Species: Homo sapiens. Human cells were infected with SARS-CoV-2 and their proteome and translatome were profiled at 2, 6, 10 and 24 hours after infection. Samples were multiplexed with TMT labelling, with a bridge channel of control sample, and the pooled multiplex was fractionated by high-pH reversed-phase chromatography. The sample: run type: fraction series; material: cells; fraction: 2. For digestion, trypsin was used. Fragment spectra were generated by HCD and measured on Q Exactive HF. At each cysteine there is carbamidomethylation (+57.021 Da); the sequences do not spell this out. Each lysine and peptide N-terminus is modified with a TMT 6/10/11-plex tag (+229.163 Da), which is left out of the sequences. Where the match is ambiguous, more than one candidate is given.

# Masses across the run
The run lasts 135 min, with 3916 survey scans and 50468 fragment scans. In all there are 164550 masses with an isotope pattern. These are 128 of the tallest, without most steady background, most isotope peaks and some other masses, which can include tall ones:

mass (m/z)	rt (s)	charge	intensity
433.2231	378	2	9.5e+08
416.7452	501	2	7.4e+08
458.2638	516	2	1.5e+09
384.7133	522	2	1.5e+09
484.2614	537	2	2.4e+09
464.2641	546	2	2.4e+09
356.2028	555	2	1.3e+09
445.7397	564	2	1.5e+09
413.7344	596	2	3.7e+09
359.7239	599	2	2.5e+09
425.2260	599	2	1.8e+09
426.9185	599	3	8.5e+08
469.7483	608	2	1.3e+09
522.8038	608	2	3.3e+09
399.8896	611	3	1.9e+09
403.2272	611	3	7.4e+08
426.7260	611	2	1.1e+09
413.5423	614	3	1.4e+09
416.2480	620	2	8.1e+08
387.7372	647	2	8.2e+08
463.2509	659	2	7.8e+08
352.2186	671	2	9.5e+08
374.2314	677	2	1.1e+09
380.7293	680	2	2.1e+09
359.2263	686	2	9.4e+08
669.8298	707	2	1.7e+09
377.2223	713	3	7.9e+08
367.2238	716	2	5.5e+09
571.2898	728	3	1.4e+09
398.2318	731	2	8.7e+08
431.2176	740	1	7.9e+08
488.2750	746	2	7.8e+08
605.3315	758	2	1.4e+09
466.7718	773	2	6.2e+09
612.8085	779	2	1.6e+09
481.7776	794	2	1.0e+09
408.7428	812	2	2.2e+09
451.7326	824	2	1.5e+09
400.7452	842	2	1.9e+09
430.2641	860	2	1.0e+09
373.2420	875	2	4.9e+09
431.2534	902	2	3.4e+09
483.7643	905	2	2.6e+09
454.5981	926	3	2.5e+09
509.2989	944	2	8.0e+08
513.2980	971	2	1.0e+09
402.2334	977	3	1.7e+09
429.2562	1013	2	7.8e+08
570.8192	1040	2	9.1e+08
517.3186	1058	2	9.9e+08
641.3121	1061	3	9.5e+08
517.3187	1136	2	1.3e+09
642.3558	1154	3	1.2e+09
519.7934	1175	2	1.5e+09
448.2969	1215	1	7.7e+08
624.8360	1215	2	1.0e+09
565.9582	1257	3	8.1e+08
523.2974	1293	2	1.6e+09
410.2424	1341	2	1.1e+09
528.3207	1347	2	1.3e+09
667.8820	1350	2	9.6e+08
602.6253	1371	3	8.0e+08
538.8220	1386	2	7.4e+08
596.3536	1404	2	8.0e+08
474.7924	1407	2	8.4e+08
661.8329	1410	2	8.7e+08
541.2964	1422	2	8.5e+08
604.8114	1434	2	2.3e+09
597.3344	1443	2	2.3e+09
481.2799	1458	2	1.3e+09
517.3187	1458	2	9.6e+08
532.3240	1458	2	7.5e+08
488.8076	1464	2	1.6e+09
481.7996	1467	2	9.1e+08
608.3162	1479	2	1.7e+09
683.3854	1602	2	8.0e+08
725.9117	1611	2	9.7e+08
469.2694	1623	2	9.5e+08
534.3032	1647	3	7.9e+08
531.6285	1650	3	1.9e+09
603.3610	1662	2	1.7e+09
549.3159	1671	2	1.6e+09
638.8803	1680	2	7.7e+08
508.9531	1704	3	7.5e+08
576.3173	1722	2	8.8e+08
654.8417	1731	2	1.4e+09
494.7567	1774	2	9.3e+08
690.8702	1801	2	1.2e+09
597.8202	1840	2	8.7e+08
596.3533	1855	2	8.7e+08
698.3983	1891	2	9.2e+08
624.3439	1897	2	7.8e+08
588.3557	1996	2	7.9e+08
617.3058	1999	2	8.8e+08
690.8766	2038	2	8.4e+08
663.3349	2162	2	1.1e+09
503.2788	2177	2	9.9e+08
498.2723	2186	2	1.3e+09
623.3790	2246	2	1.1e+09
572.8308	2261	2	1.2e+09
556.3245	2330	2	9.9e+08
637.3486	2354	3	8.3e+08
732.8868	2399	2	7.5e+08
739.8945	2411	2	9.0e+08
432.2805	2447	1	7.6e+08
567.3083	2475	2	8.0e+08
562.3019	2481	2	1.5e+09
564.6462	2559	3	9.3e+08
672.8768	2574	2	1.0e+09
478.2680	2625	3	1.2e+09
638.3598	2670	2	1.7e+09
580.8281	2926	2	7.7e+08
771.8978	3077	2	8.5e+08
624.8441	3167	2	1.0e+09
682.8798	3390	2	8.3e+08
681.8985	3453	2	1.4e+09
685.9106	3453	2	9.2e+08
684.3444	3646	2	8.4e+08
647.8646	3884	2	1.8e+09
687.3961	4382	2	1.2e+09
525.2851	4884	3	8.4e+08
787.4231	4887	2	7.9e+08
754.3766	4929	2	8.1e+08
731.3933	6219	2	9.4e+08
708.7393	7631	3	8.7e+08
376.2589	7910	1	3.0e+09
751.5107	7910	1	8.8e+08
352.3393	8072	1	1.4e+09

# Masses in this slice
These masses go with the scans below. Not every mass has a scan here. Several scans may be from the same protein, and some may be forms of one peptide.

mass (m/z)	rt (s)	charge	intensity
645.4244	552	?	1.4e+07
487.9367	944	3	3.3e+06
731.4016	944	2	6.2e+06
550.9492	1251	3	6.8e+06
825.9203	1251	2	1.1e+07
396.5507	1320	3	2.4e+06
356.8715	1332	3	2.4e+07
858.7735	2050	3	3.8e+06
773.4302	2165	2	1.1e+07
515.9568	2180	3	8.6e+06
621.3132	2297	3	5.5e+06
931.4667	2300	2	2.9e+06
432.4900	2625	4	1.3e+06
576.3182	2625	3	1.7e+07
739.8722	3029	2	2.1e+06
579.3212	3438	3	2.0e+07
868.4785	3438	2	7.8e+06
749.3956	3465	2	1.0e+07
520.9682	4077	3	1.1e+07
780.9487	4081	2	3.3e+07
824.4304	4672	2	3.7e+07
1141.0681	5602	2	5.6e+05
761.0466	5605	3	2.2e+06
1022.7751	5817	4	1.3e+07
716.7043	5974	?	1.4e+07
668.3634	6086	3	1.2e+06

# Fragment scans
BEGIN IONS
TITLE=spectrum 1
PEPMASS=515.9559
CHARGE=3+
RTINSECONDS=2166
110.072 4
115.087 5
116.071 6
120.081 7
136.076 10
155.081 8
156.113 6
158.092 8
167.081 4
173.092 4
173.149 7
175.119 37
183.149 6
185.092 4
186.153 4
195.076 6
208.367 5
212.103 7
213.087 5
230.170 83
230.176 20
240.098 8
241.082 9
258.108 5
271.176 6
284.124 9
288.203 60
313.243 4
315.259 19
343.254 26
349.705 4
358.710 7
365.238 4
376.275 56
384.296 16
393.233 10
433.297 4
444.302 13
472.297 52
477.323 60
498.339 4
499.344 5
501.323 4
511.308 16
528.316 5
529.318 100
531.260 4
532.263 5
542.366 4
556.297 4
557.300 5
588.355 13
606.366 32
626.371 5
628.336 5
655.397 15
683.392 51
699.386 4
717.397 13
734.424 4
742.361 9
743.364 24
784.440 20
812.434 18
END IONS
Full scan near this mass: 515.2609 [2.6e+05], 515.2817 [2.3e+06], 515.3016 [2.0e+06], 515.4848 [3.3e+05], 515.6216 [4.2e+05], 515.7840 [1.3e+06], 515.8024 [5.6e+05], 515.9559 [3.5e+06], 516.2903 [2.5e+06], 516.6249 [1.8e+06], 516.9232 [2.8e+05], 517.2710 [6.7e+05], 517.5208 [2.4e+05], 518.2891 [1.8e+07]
Best hit: LEGPGEQETK [99%]
Fragment ions: {"376.275": "y1", "477.323": "y2", "606.366": "y3", "734.424": "y4", "343.254": "b1", "472.297": "b2", "529.318": "b3", "626.371": "b4", "683.392": "b5", "812.434": "b6", "588.355": "y3-18", "717.397": "y4-17", "358.710": "y4-18^2+", "511.308": "b3-18", "315.259": "a1", "444.302": "a2", "501.323": "a3", "655.397": "a5", "784.440": "a6", "155.081": "internal GP", "212.103": "internal GPG", "240.098": "internal EQ-18", "258.108": "internal EQ", "284.124": "internal EGP", "230.170": "cleaved tag"}

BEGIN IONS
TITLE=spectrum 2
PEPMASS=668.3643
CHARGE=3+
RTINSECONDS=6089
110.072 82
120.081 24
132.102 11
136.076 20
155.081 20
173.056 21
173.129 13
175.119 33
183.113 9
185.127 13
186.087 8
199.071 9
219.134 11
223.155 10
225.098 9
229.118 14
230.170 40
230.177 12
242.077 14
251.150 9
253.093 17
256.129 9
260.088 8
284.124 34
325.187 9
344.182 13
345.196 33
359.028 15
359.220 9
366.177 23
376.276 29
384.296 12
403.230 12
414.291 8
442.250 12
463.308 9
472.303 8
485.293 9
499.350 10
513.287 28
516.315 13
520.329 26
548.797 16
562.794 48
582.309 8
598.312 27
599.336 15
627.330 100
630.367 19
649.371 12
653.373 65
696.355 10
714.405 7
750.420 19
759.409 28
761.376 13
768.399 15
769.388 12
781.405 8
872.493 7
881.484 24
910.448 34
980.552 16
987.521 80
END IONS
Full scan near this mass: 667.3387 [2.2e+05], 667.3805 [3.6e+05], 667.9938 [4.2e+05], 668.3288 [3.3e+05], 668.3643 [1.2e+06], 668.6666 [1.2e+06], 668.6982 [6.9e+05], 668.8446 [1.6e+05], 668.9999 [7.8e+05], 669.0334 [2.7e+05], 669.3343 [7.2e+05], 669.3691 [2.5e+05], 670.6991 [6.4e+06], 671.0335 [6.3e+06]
Best hit: DPANPGELVLDHIVER [99%]
Fragment ions: {"175.119": "y1", "403.230": "y3", "516.315": "y4", "653.373": "y5", "768.399": "y6", "881.484": "y7", "980.552": "y8", "345.196": "b1", "442.250": "b2", "513.287": "b3", "627.330": "b4", "781.405": "b6", "910.448": "b7", "485.293": "a3", "599.336": "a4", "284.124": "internal PGE", "366.177": "internal LDH", "110.072": "immonium H", "230.170": "cleaved tag"}

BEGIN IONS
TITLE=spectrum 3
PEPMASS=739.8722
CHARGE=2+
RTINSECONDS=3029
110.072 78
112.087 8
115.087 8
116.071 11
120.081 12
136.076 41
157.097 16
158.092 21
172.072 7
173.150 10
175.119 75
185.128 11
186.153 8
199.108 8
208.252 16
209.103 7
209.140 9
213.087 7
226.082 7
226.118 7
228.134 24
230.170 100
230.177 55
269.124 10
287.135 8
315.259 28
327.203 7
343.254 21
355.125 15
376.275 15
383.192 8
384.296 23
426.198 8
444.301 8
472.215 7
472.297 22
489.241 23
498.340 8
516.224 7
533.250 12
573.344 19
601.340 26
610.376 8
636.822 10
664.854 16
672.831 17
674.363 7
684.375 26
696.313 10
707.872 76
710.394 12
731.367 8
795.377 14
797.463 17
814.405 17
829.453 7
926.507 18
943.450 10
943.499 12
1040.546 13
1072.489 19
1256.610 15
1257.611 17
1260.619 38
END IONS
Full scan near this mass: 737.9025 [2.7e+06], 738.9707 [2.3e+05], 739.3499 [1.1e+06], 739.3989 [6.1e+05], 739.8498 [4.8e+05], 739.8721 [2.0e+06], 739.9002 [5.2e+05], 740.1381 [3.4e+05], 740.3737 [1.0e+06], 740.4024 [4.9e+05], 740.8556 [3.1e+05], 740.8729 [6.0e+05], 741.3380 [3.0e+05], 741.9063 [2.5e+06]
Best hit: IEEM[+15.9949]LENAER [99%]
Fragment ions: {"175.119": "y1", "489.241": "y4", "731.367": "y6", "343.254": "b1", "472.297": "b2", "601.340": "b3", "158.092": "y1-17", "287.135": "y2-17", "472.215": "y4-17", "814.405": "y7-64", "943.450": "y8-64", "1072.489": "y9-64", "684.375": "b4-64", "797.463": "b5-64", "926.507": "b6-64", "1040.546": "b7-64", "315.259": "a1", "444.301": "a2", "573.344": "a3", "707.872": "parent-64^2+", "112.087": "immonium R-17", "230.170": "cleaved tag"}

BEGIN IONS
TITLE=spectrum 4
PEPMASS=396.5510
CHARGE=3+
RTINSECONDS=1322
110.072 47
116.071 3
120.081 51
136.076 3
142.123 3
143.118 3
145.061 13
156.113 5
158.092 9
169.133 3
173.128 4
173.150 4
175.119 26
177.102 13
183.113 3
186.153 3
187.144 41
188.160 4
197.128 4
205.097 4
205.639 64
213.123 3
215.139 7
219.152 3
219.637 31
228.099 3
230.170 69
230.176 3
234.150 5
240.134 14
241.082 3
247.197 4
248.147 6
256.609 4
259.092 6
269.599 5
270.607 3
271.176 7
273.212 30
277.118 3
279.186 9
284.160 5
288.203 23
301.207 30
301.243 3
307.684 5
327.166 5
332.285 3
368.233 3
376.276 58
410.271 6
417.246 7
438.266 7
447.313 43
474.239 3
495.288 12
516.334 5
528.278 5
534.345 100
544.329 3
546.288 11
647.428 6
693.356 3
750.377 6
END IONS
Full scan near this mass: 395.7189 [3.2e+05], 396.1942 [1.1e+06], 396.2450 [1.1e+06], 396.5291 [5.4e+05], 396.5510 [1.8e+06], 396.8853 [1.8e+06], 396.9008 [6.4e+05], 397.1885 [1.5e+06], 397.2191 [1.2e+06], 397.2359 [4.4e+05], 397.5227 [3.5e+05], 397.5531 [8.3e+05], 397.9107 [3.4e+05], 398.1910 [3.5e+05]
Best hit: AHGFEEIR [99%]
Fragment ions: {"175.119": "y1", "288.203": "y2", "417.246": "y3", "546.288": "y4", "693.356": "y5", "750.377": "y6", "301.207": "b1", "438.266": "b2", "219.637": "b2^2+", "495.288": "b3", "248.147": "b3^2+", "158.092": "y1-17", "271.176": "y2-17", "528.278": "y4-18", "273.212": "a1", "410.271": "a2", "110.072": "immonium H", "120.081": "immonium F", "230.170": "cleaved tag"}

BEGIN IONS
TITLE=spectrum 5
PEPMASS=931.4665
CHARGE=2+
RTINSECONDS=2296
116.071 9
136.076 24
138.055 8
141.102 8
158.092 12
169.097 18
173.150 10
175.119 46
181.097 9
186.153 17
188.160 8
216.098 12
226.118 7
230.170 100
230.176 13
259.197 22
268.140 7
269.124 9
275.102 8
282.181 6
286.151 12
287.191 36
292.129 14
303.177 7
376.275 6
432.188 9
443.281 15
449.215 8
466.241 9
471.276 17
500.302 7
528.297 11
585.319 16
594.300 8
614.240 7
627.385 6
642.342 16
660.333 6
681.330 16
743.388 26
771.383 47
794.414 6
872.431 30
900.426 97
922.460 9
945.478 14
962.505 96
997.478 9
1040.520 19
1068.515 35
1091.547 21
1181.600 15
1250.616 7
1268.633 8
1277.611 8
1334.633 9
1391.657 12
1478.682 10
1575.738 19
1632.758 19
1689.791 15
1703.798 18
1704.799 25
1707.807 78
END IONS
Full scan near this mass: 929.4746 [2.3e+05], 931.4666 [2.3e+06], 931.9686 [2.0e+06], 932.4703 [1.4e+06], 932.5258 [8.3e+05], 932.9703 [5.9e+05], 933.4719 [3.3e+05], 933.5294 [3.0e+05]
Best hit: GPSGGGEEPALSQYQR [99%]
Fragment ions: {"175.119": "y1", "303.177": "y2", "466.241": "y3", "594.300": "y4", "681.330": "y5", "794.414": "y6", "962.505": "y8", "1091.547": "y9", "1277.611": "y11", "1334.633": "y12", "1391.657": "y13", "1478.682": "y14", "1575.738": "y15", "287.191": "b1", "471.276": "b3", "528.297": "b4", "585.319": "b5", "642.342": "b6", "771.383": "b7", "900.426": "b8", "997.478": "b9", "1068.515": "b10", "1181.600": "b11", "1268.633": "b12", "158.092": "y1-17", "286.151": "y2-17", "449.215": "y3-17", "945.478": "y8-17", "1250.616": "b12-18", "259.197": "a1", "443.281": "a3", "500.302": "a4", "743.388": "a7", "872.431": "a8", "1040.520": "a10", "922.460": "parent-18^2+", "141.102": "internal PA-28", "169.097": "internal PA", "216.098": "internal SQ", "282.181": "internal PAL", "292.129": "internal QY", "660.333": "internal PALSQY", "136.076": "immonium Y", "230.170": "cleaved tag"}

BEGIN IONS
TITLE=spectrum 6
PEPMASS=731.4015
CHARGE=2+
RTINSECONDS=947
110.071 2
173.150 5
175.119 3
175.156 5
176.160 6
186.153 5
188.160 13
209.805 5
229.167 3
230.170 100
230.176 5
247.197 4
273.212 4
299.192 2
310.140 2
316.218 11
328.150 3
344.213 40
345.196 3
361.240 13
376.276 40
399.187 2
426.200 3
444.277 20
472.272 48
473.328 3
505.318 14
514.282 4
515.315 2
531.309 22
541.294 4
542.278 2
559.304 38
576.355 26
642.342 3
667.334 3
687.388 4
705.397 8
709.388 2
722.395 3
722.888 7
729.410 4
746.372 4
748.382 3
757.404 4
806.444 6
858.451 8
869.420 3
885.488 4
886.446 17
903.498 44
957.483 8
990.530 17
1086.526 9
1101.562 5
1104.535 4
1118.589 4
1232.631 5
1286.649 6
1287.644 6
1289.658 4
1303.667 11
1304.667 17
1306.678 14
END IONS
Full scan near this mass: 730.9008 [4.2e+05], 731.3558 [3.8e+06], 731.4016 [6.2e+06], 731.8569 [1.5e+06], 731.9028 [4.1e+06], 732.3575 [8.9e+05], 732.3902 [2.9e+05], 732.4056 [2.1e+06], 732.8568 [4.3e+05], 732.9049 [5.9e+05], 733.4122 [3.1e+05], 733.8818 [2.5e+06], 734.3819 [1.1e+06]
Best hit: NQSPTEAEK [99%]
Fragment ions: {"376.276": "y1", "505.318": "y2", "576.355": "y3", "705.397": "y4", "806.444": "y5", "903.498": "y6", "990.530": "y7", "1118.589": "y8", "344.213": "b1", "472.272": "b2", "559.304": "b3", "757.404": "b5", "886.446": "b6", "957.483": "b7", "1086.526": "b8", "687.388": "y4-18", "885.488": "y6-18", "1101.562": "y8-17", "541.294": "b3-18", "542.278": "b3-17", "869.420": "b6-17", "316.218": "a1", "444.277": "a2", "531.309": "a3", "729.410": "a5", "858.451": "a6", "722.395": "parent-18^2+", "722.888": "parent-17^2+", "310.140": "internal PTE-18", "328.150": "internal PTE", "399.187": "internal PTEA", "230.170": "cleaved tag"}

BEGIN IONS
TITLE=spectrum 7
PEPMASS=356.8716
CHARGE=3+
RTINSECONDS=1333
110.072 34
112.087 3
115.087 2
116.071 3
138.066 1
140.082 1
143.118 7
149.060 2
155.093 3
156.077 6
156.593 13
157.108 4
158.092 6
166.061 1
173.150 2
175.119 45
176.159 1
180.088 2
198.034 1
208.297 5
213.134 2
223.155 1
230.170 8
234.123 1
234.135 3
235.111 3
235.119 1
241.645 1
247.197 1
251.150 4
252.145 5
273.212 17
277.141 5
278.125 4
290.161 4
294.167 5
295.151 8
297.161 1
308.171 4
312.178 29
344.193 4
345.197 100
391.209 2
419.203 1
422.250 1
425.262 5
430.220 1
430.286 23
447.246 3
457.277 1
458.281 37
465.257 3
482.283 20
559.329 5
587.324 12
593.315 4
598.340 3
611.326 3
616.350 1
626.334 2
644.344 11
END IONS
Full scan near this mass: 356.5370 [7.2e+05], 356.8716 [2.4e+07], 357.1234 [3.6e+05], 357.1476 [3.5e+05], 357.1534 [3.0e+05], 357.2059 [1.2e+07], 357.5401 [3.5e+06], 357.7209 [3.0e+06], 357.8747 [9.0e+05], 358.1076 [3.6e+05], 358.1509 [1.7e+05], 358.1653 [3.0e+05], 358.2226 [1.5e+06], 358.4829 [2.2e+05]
Best hit: DLEGLHR [99%]
Fragment ions: {"175.119": "y1", "312.178": "y2", "156.593": "y2^2+", "425.262": "y3", "213.134": "y3^2+", "482.283": "y4", "241.645": "y4^2+", "611.326": "y5", "345.197": "b1", "458.281": "b2", "587.324": "b3", "644.344": "b4", "157.108": "y1-18", "158.092": "y1-17", "294.167": "y2-18", "295.151": "y2-17", "465.257": "y4-17", "593.315": "y5-18", "297.161": "y5-18^2+", "626.334": "b4-18", "430.286": "a2", "559.329": "a3", "616.350": "a4", "223.155": "internal LH-28", "251.150": "internal LH", "308.171": "internal GLH", "110.072": "immonium H", "112.087": "immonium R-17", "230.170": "cleaved tag"}

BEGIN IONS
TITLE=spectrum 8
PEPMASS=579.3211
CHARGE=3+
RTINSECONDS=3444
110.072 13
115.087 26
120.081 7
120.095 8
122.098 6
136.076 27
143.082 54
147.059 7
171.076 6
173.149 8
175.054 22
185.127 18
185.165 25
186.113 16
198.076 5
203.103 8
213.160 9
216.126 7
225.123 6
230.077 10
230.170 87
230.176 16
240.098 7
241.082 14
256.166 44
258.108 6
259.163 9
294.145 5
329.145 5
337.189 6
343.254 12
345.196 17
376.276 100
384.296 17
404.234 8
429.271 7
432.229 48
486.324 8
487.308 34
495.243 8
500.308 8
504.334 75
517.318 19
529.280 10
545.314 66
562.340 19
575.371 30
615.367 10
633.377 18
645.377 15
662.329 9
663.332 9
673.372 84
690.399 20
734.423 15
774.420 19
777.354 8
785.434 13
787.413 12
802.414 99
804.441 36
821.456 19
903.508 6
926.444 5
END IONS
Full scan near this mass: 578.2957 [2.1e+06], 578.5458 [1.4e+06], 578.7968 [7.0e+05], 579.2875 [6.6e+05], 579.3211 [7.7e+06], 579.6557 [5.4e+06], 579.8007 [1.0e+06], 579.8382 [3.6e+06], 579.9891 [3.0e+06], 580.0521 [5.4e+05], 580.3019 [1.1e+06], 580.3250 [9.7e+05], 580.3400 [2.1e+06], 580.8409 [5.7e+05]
Best hit: DSLQELSTEQK [99%]
Fragment ions: {"376.276": "y1", "504.334": "y2", "633.377": "y3", "734.423": "y4", "821.456": "y5", "345.196": "b1", "432.229": "b2", "545.314": "b3", "673.372": "b4", "802.414": "b5", "486.324": "y2-18", "487.308": "y2-17", "615.367": "y3-18", "404.234": "a2", "517.318": "a3", "645.377": "a4", "774.420": "a5", "240.098": "internal QE-18", "258.108": "internal QE", "230.170": "cleaved tag"}

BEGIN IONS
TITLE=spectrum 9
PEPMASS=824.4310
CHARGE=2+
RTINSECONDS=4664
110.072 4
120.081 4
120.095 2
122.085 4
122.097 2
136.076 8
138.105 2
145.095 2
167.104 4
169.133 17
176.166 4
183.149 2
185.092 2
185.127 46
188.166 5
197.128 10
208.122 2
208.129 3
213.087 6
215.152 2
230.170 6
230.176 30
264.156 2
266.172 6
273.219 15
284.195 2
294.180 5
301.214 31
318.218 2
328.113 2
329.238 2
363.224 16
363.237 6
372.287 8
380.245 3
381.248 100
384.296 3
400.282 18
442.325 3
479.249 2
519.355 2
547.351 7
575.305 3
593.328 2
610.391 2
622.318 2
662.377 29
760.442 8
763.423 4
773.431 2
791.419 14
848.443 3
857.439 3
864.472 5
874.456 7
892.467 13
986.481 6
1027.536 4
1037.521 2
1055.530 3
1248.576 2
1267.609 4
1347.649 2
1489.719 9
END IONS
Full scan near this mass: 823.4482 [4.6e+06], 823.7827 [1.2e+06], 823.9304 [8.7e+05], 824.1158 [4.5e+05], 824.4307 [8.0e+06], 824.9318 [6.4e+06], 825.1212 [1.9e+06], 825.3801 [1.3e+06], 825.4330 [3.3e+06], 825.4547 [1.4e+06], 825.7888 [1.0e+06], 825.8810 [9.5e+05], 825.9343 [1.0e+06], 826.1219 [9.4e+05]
Best hit: no reliable match

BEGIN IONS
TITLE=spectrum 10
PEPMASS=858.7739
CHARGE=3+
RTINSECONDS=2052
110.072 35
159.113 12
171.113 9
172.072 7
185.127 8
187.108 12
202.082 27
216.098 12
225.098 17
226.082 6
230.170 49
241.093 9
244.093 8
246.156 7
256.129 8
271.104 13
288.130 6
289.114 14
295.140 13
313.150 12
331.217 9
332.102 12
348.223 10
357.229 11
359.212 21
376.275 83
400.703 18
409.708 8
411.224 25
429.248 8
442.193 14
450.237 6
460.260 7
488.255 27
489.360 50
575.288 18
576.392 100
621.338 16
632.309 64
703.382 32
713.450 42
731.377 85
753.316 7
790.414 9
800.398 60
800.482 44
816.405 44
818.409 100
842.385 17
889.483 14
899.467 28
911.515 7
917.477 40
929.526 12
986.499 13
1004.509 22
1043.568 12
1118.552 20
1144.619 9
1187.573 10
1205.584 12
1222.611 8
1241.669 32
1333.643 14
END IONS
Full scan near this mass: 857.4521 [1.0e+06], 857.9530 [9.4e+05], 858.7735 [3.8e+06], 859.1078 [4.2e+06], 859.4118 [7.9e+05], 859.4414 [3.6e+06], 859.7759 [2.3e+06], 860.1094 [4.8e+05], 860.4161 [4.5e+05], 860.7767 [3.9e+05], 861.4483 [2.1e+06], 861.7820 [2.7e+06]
Best hit: EESGVSVSNSQPTNESHSIK [99%]
Fragment ions: {"376.275": "y1", "489.360": "y2", "576.392": "y3", "713.450": "y4", "357.229": "y4^2+", "800.482": "y5", "929.526": "y6", "1043.568": "y7", "1144.619": "y8", "1241.669": "y9", "621.338": "y9^2+", "359.212": "b1", "488.255": "b2", "575.288": "b3", "632.309": "b4", "731.377": "b5", "818.409": "b6", "917.477": "b7", "1004.509": "b8", "1118.552": "b9", "1205.584": "b10", "1333.643": "b11", "348.223": "y4-18^2+", "911.515": "y6-18", "800.398": "b6-18", "899.467": "b7-18", "986.499": "b8-18", "1187.573": "b10-18", "331.217": "a1", "460.260": "a2", "703.382": "a5", "790.414": "a6", "889.483": "a7", "159.113": "internal VS-28", "187.108": "internal VS", "202.082": "internal SN", "216.098": "internal SQ", "225.098": "internal SH", "226.082": "internal NE-18", "244.093": "internal NE", "271.104": "internal SNS-18", "289.114": "internal SNS", "295.140": "internal SQP-18", "313.150": "internal SQP", "442.193": "internal PTNE", "110.072": "immonium H", "230.170": "cleaved tag"}

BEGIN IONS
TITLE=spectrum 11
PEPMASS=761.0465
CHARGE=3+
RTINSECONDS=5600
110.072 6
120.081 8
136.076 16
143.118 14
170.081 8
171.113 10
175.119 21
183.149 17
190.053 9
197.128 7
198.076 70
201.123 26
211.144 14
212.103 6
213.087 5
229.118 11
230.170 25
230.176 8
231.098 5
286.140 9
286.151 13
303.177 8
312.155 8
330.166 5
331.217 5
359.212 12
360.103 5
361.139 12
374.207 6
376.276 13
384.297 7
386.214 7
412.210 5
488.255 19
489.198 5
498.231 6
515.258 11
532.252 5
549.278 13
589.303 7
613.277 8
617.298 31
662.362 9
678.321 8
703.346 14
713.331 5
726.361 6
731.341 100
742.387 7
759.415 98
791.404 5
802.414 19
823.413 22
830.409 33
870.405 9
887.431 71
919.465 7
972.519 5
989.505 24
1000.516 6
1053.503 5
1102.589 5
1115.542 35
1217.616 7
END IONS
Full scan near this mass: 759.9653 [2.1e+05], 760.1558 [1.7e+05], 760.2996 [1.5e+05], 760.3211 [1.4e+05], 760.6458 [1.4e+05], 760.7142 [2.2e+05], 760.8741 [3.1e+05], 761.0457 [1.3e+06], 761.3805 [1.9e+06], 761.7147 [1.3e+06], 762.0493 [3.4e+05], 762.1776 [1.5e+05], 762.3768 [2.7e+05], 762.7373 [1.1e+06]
Best hit: EEENVGIDITEPLYM[+15.9949]QR [99%]
Fragment ions: {"175.119": "y1", "303.177": "y2", "613.277": "y4", "726.361": "y5", "823.413": "y6", "412.210": "y6^2+", "1053.503": "y8", "359.212": "b1", "488.255": "b2", "617.298": "b3", "731.341": "b4", "830.409": "b5", "887.431": "b6", "1000.516": "b7", "1115.542": "b8", "286.151": "y2-17", "386.214": "y3-64", "549.278": "y4-64", "662.362": "y5-64", "759.415": "y6-64", "989.505": "y8-64", "1102.589": "y9-64", "1217.616": "y10-64", "713.331": "b4-18", "870.405": "b6-17", "331.217": "a1", "589.303": "a3", "703.346": "a4", "802.414": "a5", "972.519": "a7", "143.118": "internal GI-28", "171.113": "internal GI", "183.149": "internal PL-28", "201.123": "internal ID-28", "211.144": "internal PL", "213.087": "internal TE-18", "229.118": "internal ID", "231.098": "internal TE", "286.140": "internal GID", "312.155": "internal DIT-18", "330.166": "internal DIT", "374.207": "internal PLY", "136.076": "immonium Y", "230.170": "cleaved tag"}

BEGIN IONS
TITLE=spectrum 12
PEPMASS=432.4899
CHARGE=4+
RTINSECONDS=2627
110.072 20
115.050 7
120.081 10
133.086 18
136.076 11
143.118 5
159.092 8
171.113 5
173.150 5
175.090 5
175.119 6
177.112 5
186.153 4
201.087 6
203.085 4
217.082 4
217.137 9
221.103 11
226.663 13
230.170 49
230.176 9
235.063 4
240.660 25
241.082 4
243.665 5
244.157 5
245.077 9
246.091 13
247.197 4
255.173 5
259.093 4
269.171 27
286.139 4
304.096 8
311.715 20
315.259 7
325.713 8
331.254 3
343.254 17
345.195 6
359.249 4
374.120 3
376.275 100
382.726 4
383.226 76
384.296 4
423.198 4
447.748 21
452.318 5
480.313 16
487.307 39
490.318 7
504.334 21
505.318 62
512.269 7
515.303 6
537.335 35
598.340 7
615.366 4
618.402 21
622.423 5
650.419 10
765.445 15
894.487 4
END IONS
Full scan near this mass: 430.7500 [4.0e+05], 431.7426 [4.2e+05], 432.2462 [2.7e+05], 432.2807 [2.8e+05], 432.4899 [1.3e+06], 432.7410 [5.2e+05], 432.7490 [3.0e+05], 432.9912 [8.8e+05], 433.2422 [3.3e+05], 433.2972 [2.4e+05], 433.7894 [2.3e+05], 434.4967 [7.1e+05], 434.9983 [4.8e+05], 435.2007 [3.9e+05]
Best hit: LHGLDEEAEQK [99%]
Fragment ions: {"376.275": "y1", "504.334": "y2", "343.254": "b1", "480.313": "b2", "240.660": "b2^2+", "537.335": "b3", "269.171": "b3^2+", "650.419": "b4", "325.713": "b4^2+", "765.445": "b5", "383.226": "b5^2+", "894.487": "b6", "447.748": "b6^2+", "512.269": "b7^2+", "359.249": "y1-17", "487.307": "y2-17", "244.157": "y2-17^2+", "615.366": "y3-18", "315.259": "a1", "452.318": "a2", "622.423": "a4", "143.118": "internal GL-28", "171.113": "internal GL", "201.087": "internal EA", "217.082": "internal DE-28", "241.082": "internal EE-18", "245.077": "internal DE", "259.093": "internal EE", "286.139": "internal GLD", "374.120": "internal DEE", "423.198": "internal HGLD", "110.072": "immonium H", "230.170": "cleaved tag"}

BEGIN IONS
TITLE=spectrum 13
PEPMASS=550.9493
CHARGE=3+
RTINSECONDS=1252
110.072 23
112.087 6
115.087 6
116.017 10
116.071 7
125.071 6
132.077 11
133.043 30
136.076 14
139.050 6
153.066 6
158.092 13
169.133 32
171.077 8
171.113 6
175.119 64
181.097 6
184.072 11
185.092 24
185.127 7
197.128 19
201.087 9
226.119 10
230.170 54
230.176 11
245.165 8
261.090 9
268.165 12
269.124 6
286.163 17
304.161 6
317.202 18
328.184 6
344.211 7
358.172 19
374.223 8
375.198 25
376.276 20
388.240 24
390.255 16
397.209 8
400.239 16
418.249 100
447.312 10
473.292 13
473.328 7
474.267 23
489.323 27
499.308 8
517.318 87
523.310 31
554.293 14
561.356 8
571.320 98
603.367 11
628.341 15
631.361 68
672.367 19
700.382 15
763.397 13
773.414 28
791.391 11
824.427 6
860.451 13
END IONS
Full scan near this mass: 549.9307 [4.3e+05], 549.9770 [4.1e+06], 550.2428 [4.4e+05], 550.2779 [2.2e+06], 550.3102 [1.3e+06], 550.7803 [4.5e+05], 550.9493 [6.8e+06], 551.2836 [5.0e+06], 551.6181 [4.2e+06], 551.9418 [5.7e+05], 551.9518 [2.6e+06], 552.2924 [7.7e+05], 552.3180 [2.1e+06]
Best hit: STVNCSTTPVAER [99%]
Fragment ions: {"175.119": "y1", "304.161": "y2", "375.198": "y3", "474.267": "y4", "571.320": "y5", "286.163": "y5^2+", "672.367": "y6", "773.414": "y7", "860.451": "y8", "317.202": "b1", "418.249": "b2", "517.318": "b3", "631.361": "b4", "791.391": "b5", "158.092": "y1-17", "358.172": "y3-17", "554.293": "y5-17", "400.239": "b2-18", "499.308": "b3-18", "390.255": "a2", "489.323": "a3", "603.367": "a4", "763.397": "a5", "169.133": "internal PV-28", "171.113": "internal VA", "197.128": "internal PV", "201.087": "internal AE", "268.165": "internal PVA", "397.209": "internal PVAE", "112.087": "immonium R-17", "133.043": "immonium C(cam)", "230.170": "cleaved tag"}

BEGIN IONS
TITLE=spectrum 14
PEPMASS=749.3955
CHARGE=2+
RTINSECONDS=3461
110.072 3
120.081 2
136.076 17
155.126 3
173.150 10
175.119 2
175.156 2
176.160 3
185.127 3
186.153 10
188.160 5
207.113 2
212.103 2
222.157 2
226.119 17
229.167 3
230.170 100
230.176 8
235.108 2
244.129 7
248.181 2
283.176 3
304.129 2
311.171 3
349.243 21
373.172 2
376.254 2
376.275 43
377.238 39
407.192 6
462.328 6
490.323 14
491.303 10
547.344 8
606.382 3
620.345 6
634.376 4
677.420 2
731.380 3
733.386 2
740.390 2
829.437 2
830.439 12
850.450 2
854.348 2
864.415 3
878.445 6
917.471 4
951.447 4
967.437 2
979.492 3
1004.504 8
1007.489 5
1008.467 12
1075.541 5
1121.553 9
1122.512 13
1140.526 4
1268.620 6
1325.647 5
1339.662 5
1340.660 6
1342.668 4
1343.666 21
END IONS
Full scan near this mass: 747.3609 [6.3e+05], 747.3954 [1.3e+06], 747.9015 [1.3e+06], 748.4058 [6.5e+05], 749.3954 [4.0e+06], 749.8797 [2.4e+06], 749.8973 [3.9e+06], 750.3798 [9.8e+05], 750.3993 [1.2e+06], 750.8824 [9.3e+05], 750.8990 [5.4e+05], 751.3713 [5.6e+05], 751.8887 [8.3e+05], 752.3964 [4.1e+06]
Best hit: FLGSDEEDK [99%]
Fragment ions: {"376.275": "y1", "491.303": "y2", "620.345": "y3", "864.415": "y5", "951.447": "y6", "1008.467": "y7", "1121.553": "y8", "377.238": "b1", "490.323": "b2", "547.344": "b3", "634.376": "b4", "878.445": "b6", "1007.489": "b7", "1122.512": "b8", "731.380": "y4-18", "349.243": "a1", "462.328": "a2", "606.382": "a4", "850.450": "a6", "979.492": "a7", "740.390": "parent-18^2+", "373.172": "internal LGSD", "120.081": "immonium F", "230.170": "cleaved tag"}

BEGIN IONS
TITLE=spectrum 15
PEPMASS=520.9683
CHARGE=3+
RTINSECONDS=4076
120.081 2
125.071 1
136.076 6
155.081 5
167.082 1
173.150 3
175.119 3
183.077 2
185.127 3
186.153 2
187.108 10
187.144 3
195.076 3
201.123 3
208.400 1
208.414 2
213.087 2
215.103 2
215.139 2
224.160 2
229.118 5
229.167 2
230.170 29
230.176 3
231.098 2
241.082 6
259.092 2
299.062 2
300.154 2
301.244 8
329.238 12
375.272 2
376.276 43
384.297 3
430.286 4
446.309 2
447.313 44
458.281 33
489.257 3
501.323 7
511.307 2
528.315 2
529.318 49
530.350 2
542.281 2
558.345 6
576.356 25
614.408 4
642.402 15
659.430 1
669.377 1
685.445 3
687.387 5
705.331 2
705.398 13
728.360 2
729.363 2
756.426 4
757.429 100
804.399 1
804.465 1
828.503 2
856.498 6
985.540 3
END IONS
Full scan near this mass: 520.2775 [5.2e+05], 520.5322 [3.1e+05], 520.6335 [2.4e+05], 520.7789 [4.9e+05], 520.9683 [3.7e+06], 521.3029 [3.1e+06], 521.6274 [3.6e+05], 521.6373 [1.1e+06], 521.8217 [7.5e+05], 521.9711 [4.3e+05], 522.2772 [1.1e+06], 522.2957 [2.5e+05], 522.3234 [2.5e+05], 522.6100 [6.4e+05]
Best hit: VEAIDVEEAK [99%]
Fragment ions: {"376.276": "y1", "447.313": "y2", "224.160": "y2^2+", "576.356": "y3", "705.398": "y4", "804.465": "y5", "329.238": "b1", "458.281": "b2", "529.318": "b3", "642.402": "b4", "757.429": "b5", "856.498": "b6", "985.540": "b7", "558.345": "y3-18", "687.387": "y4-18", "511.307": "b3-18", "301.244": "a1", "430.286": "a2", "501.323": "a3", "614.408": "a4", "828.503": "a6", "185.127": "internal AI", "187.108": "internal DV-28", "201.123": "internal ID-28", "215.103": "internal DV", "229.118": "internal ID", "231.098": "internal EE-28", "241.082": "internal EE-18", "259.092": "internal EE", "300.154": "internal AID", "230.170": "cleaved tag"}

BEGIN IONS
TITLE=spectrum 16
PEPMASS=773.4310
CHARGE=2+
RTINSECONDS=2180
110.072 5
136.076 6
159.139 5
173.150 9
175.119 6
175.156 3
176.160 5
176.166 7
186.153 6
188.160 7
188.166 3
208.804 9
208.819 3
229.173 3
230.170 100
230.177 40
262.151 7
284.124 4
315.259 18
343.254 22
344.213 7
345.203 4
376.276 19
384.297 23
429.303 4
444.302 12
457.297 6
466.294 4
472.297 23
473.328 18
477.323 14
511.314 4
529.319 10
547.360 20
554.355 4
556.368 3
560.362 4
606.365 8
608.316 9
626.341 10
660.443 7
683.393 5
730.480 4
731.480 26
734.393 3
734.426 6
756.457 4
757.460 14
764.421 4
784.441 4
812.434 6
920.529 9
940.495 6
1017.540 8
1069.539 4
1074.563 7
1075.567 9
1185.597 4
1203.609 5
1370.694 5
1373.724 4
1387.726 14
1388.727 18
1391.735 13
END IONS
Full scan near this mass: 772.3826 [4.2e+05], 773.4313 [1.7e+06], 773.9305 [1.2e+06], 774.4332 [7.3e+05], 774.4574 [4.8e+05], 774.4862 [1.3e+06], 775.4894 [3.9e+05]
The same neutral mass as scan 1, at another charge and at about the same time. Recurring here: that scan's b2, b3, b5, b6, y1, y2, y3 and y4.
Best hit: LEGPGEQETK [99%]
Fragment ions: {"376.276": "y1", "477.323": "y2", "606.365": "y3", "734.426": "y4", "1017.540": "y7", "1074.563": "y8", "1203.609": "y9", "343.254": "b1", "472.297": "b2", "529.319": "b3", "683.393": "b5", "812.434": "b6", "940.495": "b7", "1069.539": "b8", "1185.597": "y9-18", "315.259": "a1", "444.302": "a2", "784.441": "a6", "764.421": "parent-18^2+", "284.124": "internal EGP", "230.170": "cleaved tag", "1075.567": "y8 isotope"}

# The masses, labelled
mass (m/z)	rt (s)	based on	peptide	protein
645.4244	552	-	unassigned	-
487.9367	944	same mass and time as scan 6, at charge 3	NQSPTEAEK	NUP88
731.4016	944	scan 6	NQSPTEAEK	NUP88
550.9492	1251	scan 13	STVNCSTTPVAER	NUP88
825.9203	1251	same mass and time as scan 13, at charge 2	STVNCSTTPVAER	NUP88
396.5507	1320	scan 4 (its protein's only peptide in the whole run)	AHGFEEIR	ZZEF1 (rests on one peptide)
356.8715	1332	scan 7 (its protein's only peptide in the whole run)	DLEGLHR	STIM1 (rests on one peptide)
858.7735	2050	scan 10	EESGVSVSNSQPTNESHSIK	SLC29A1
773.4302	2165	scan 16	LEGPGEQETK	SLC29A1
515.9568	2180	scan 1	LEGPGEQETK	SLC29A1
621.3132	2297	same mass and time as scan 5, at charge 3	GPSGGGEEPALSQYQR	NUP88
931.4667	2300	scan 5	GPSGGGEEPALSQYQR	NUP88
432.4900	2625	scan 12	LHGLDEEAEQK	MCM4
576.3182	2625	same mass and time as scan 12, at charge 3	LHGLDEEAEQK	MCM4
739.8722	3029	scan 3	IEEM[+15.9949]LENAER	MRE11
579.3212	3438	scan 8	DSLQELSTEQK	NUP88
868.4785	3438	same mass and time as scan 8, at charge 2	DSLQELSTEQK	NUP88
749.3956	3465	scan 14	FLGSDEEDK	NUP88
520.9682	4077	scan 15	VEAIDVEEAK	MCM4
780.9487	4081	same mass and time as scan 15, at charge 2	VEAIDVEEAK	MCM4
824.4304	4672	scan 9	unassigned	-
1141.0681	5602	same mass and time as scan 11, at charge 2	EEENVGIDITEPLYM[+15.9949]QR	MCM4
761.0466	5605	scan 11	EEENVGIDITEPLYM[+15.9949]QR	MCM4
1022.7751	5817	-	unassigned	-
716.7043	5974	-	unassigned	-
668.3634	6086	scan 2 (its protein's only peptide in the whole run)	DPANPGELVLDHIVER	MUS81 (rests on one peptide)

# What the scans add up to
- Scans 1, 10 and 16: 2 peptides of Equilibrative nucleoside transporter 1 (SLC29A1, Q99808). These scans cover residues 240-249 and 264-283 of its 456 residues.
- Scans 5, 6, 8, 13 and 14: 5 peptides of Nuclear pore complex protein Nup88 (NUP88, Q99567). These scans cover residues 33-41, 85-100, 151-163 and 427-446 of its 741 residues.
- Scans 11, 12 and 15: 3 peptides of DNA replication licensing factor MCM4 (MCM4, P33991). These scans cover residues 180-196, 429-439 and 753-762 of its 863 residues.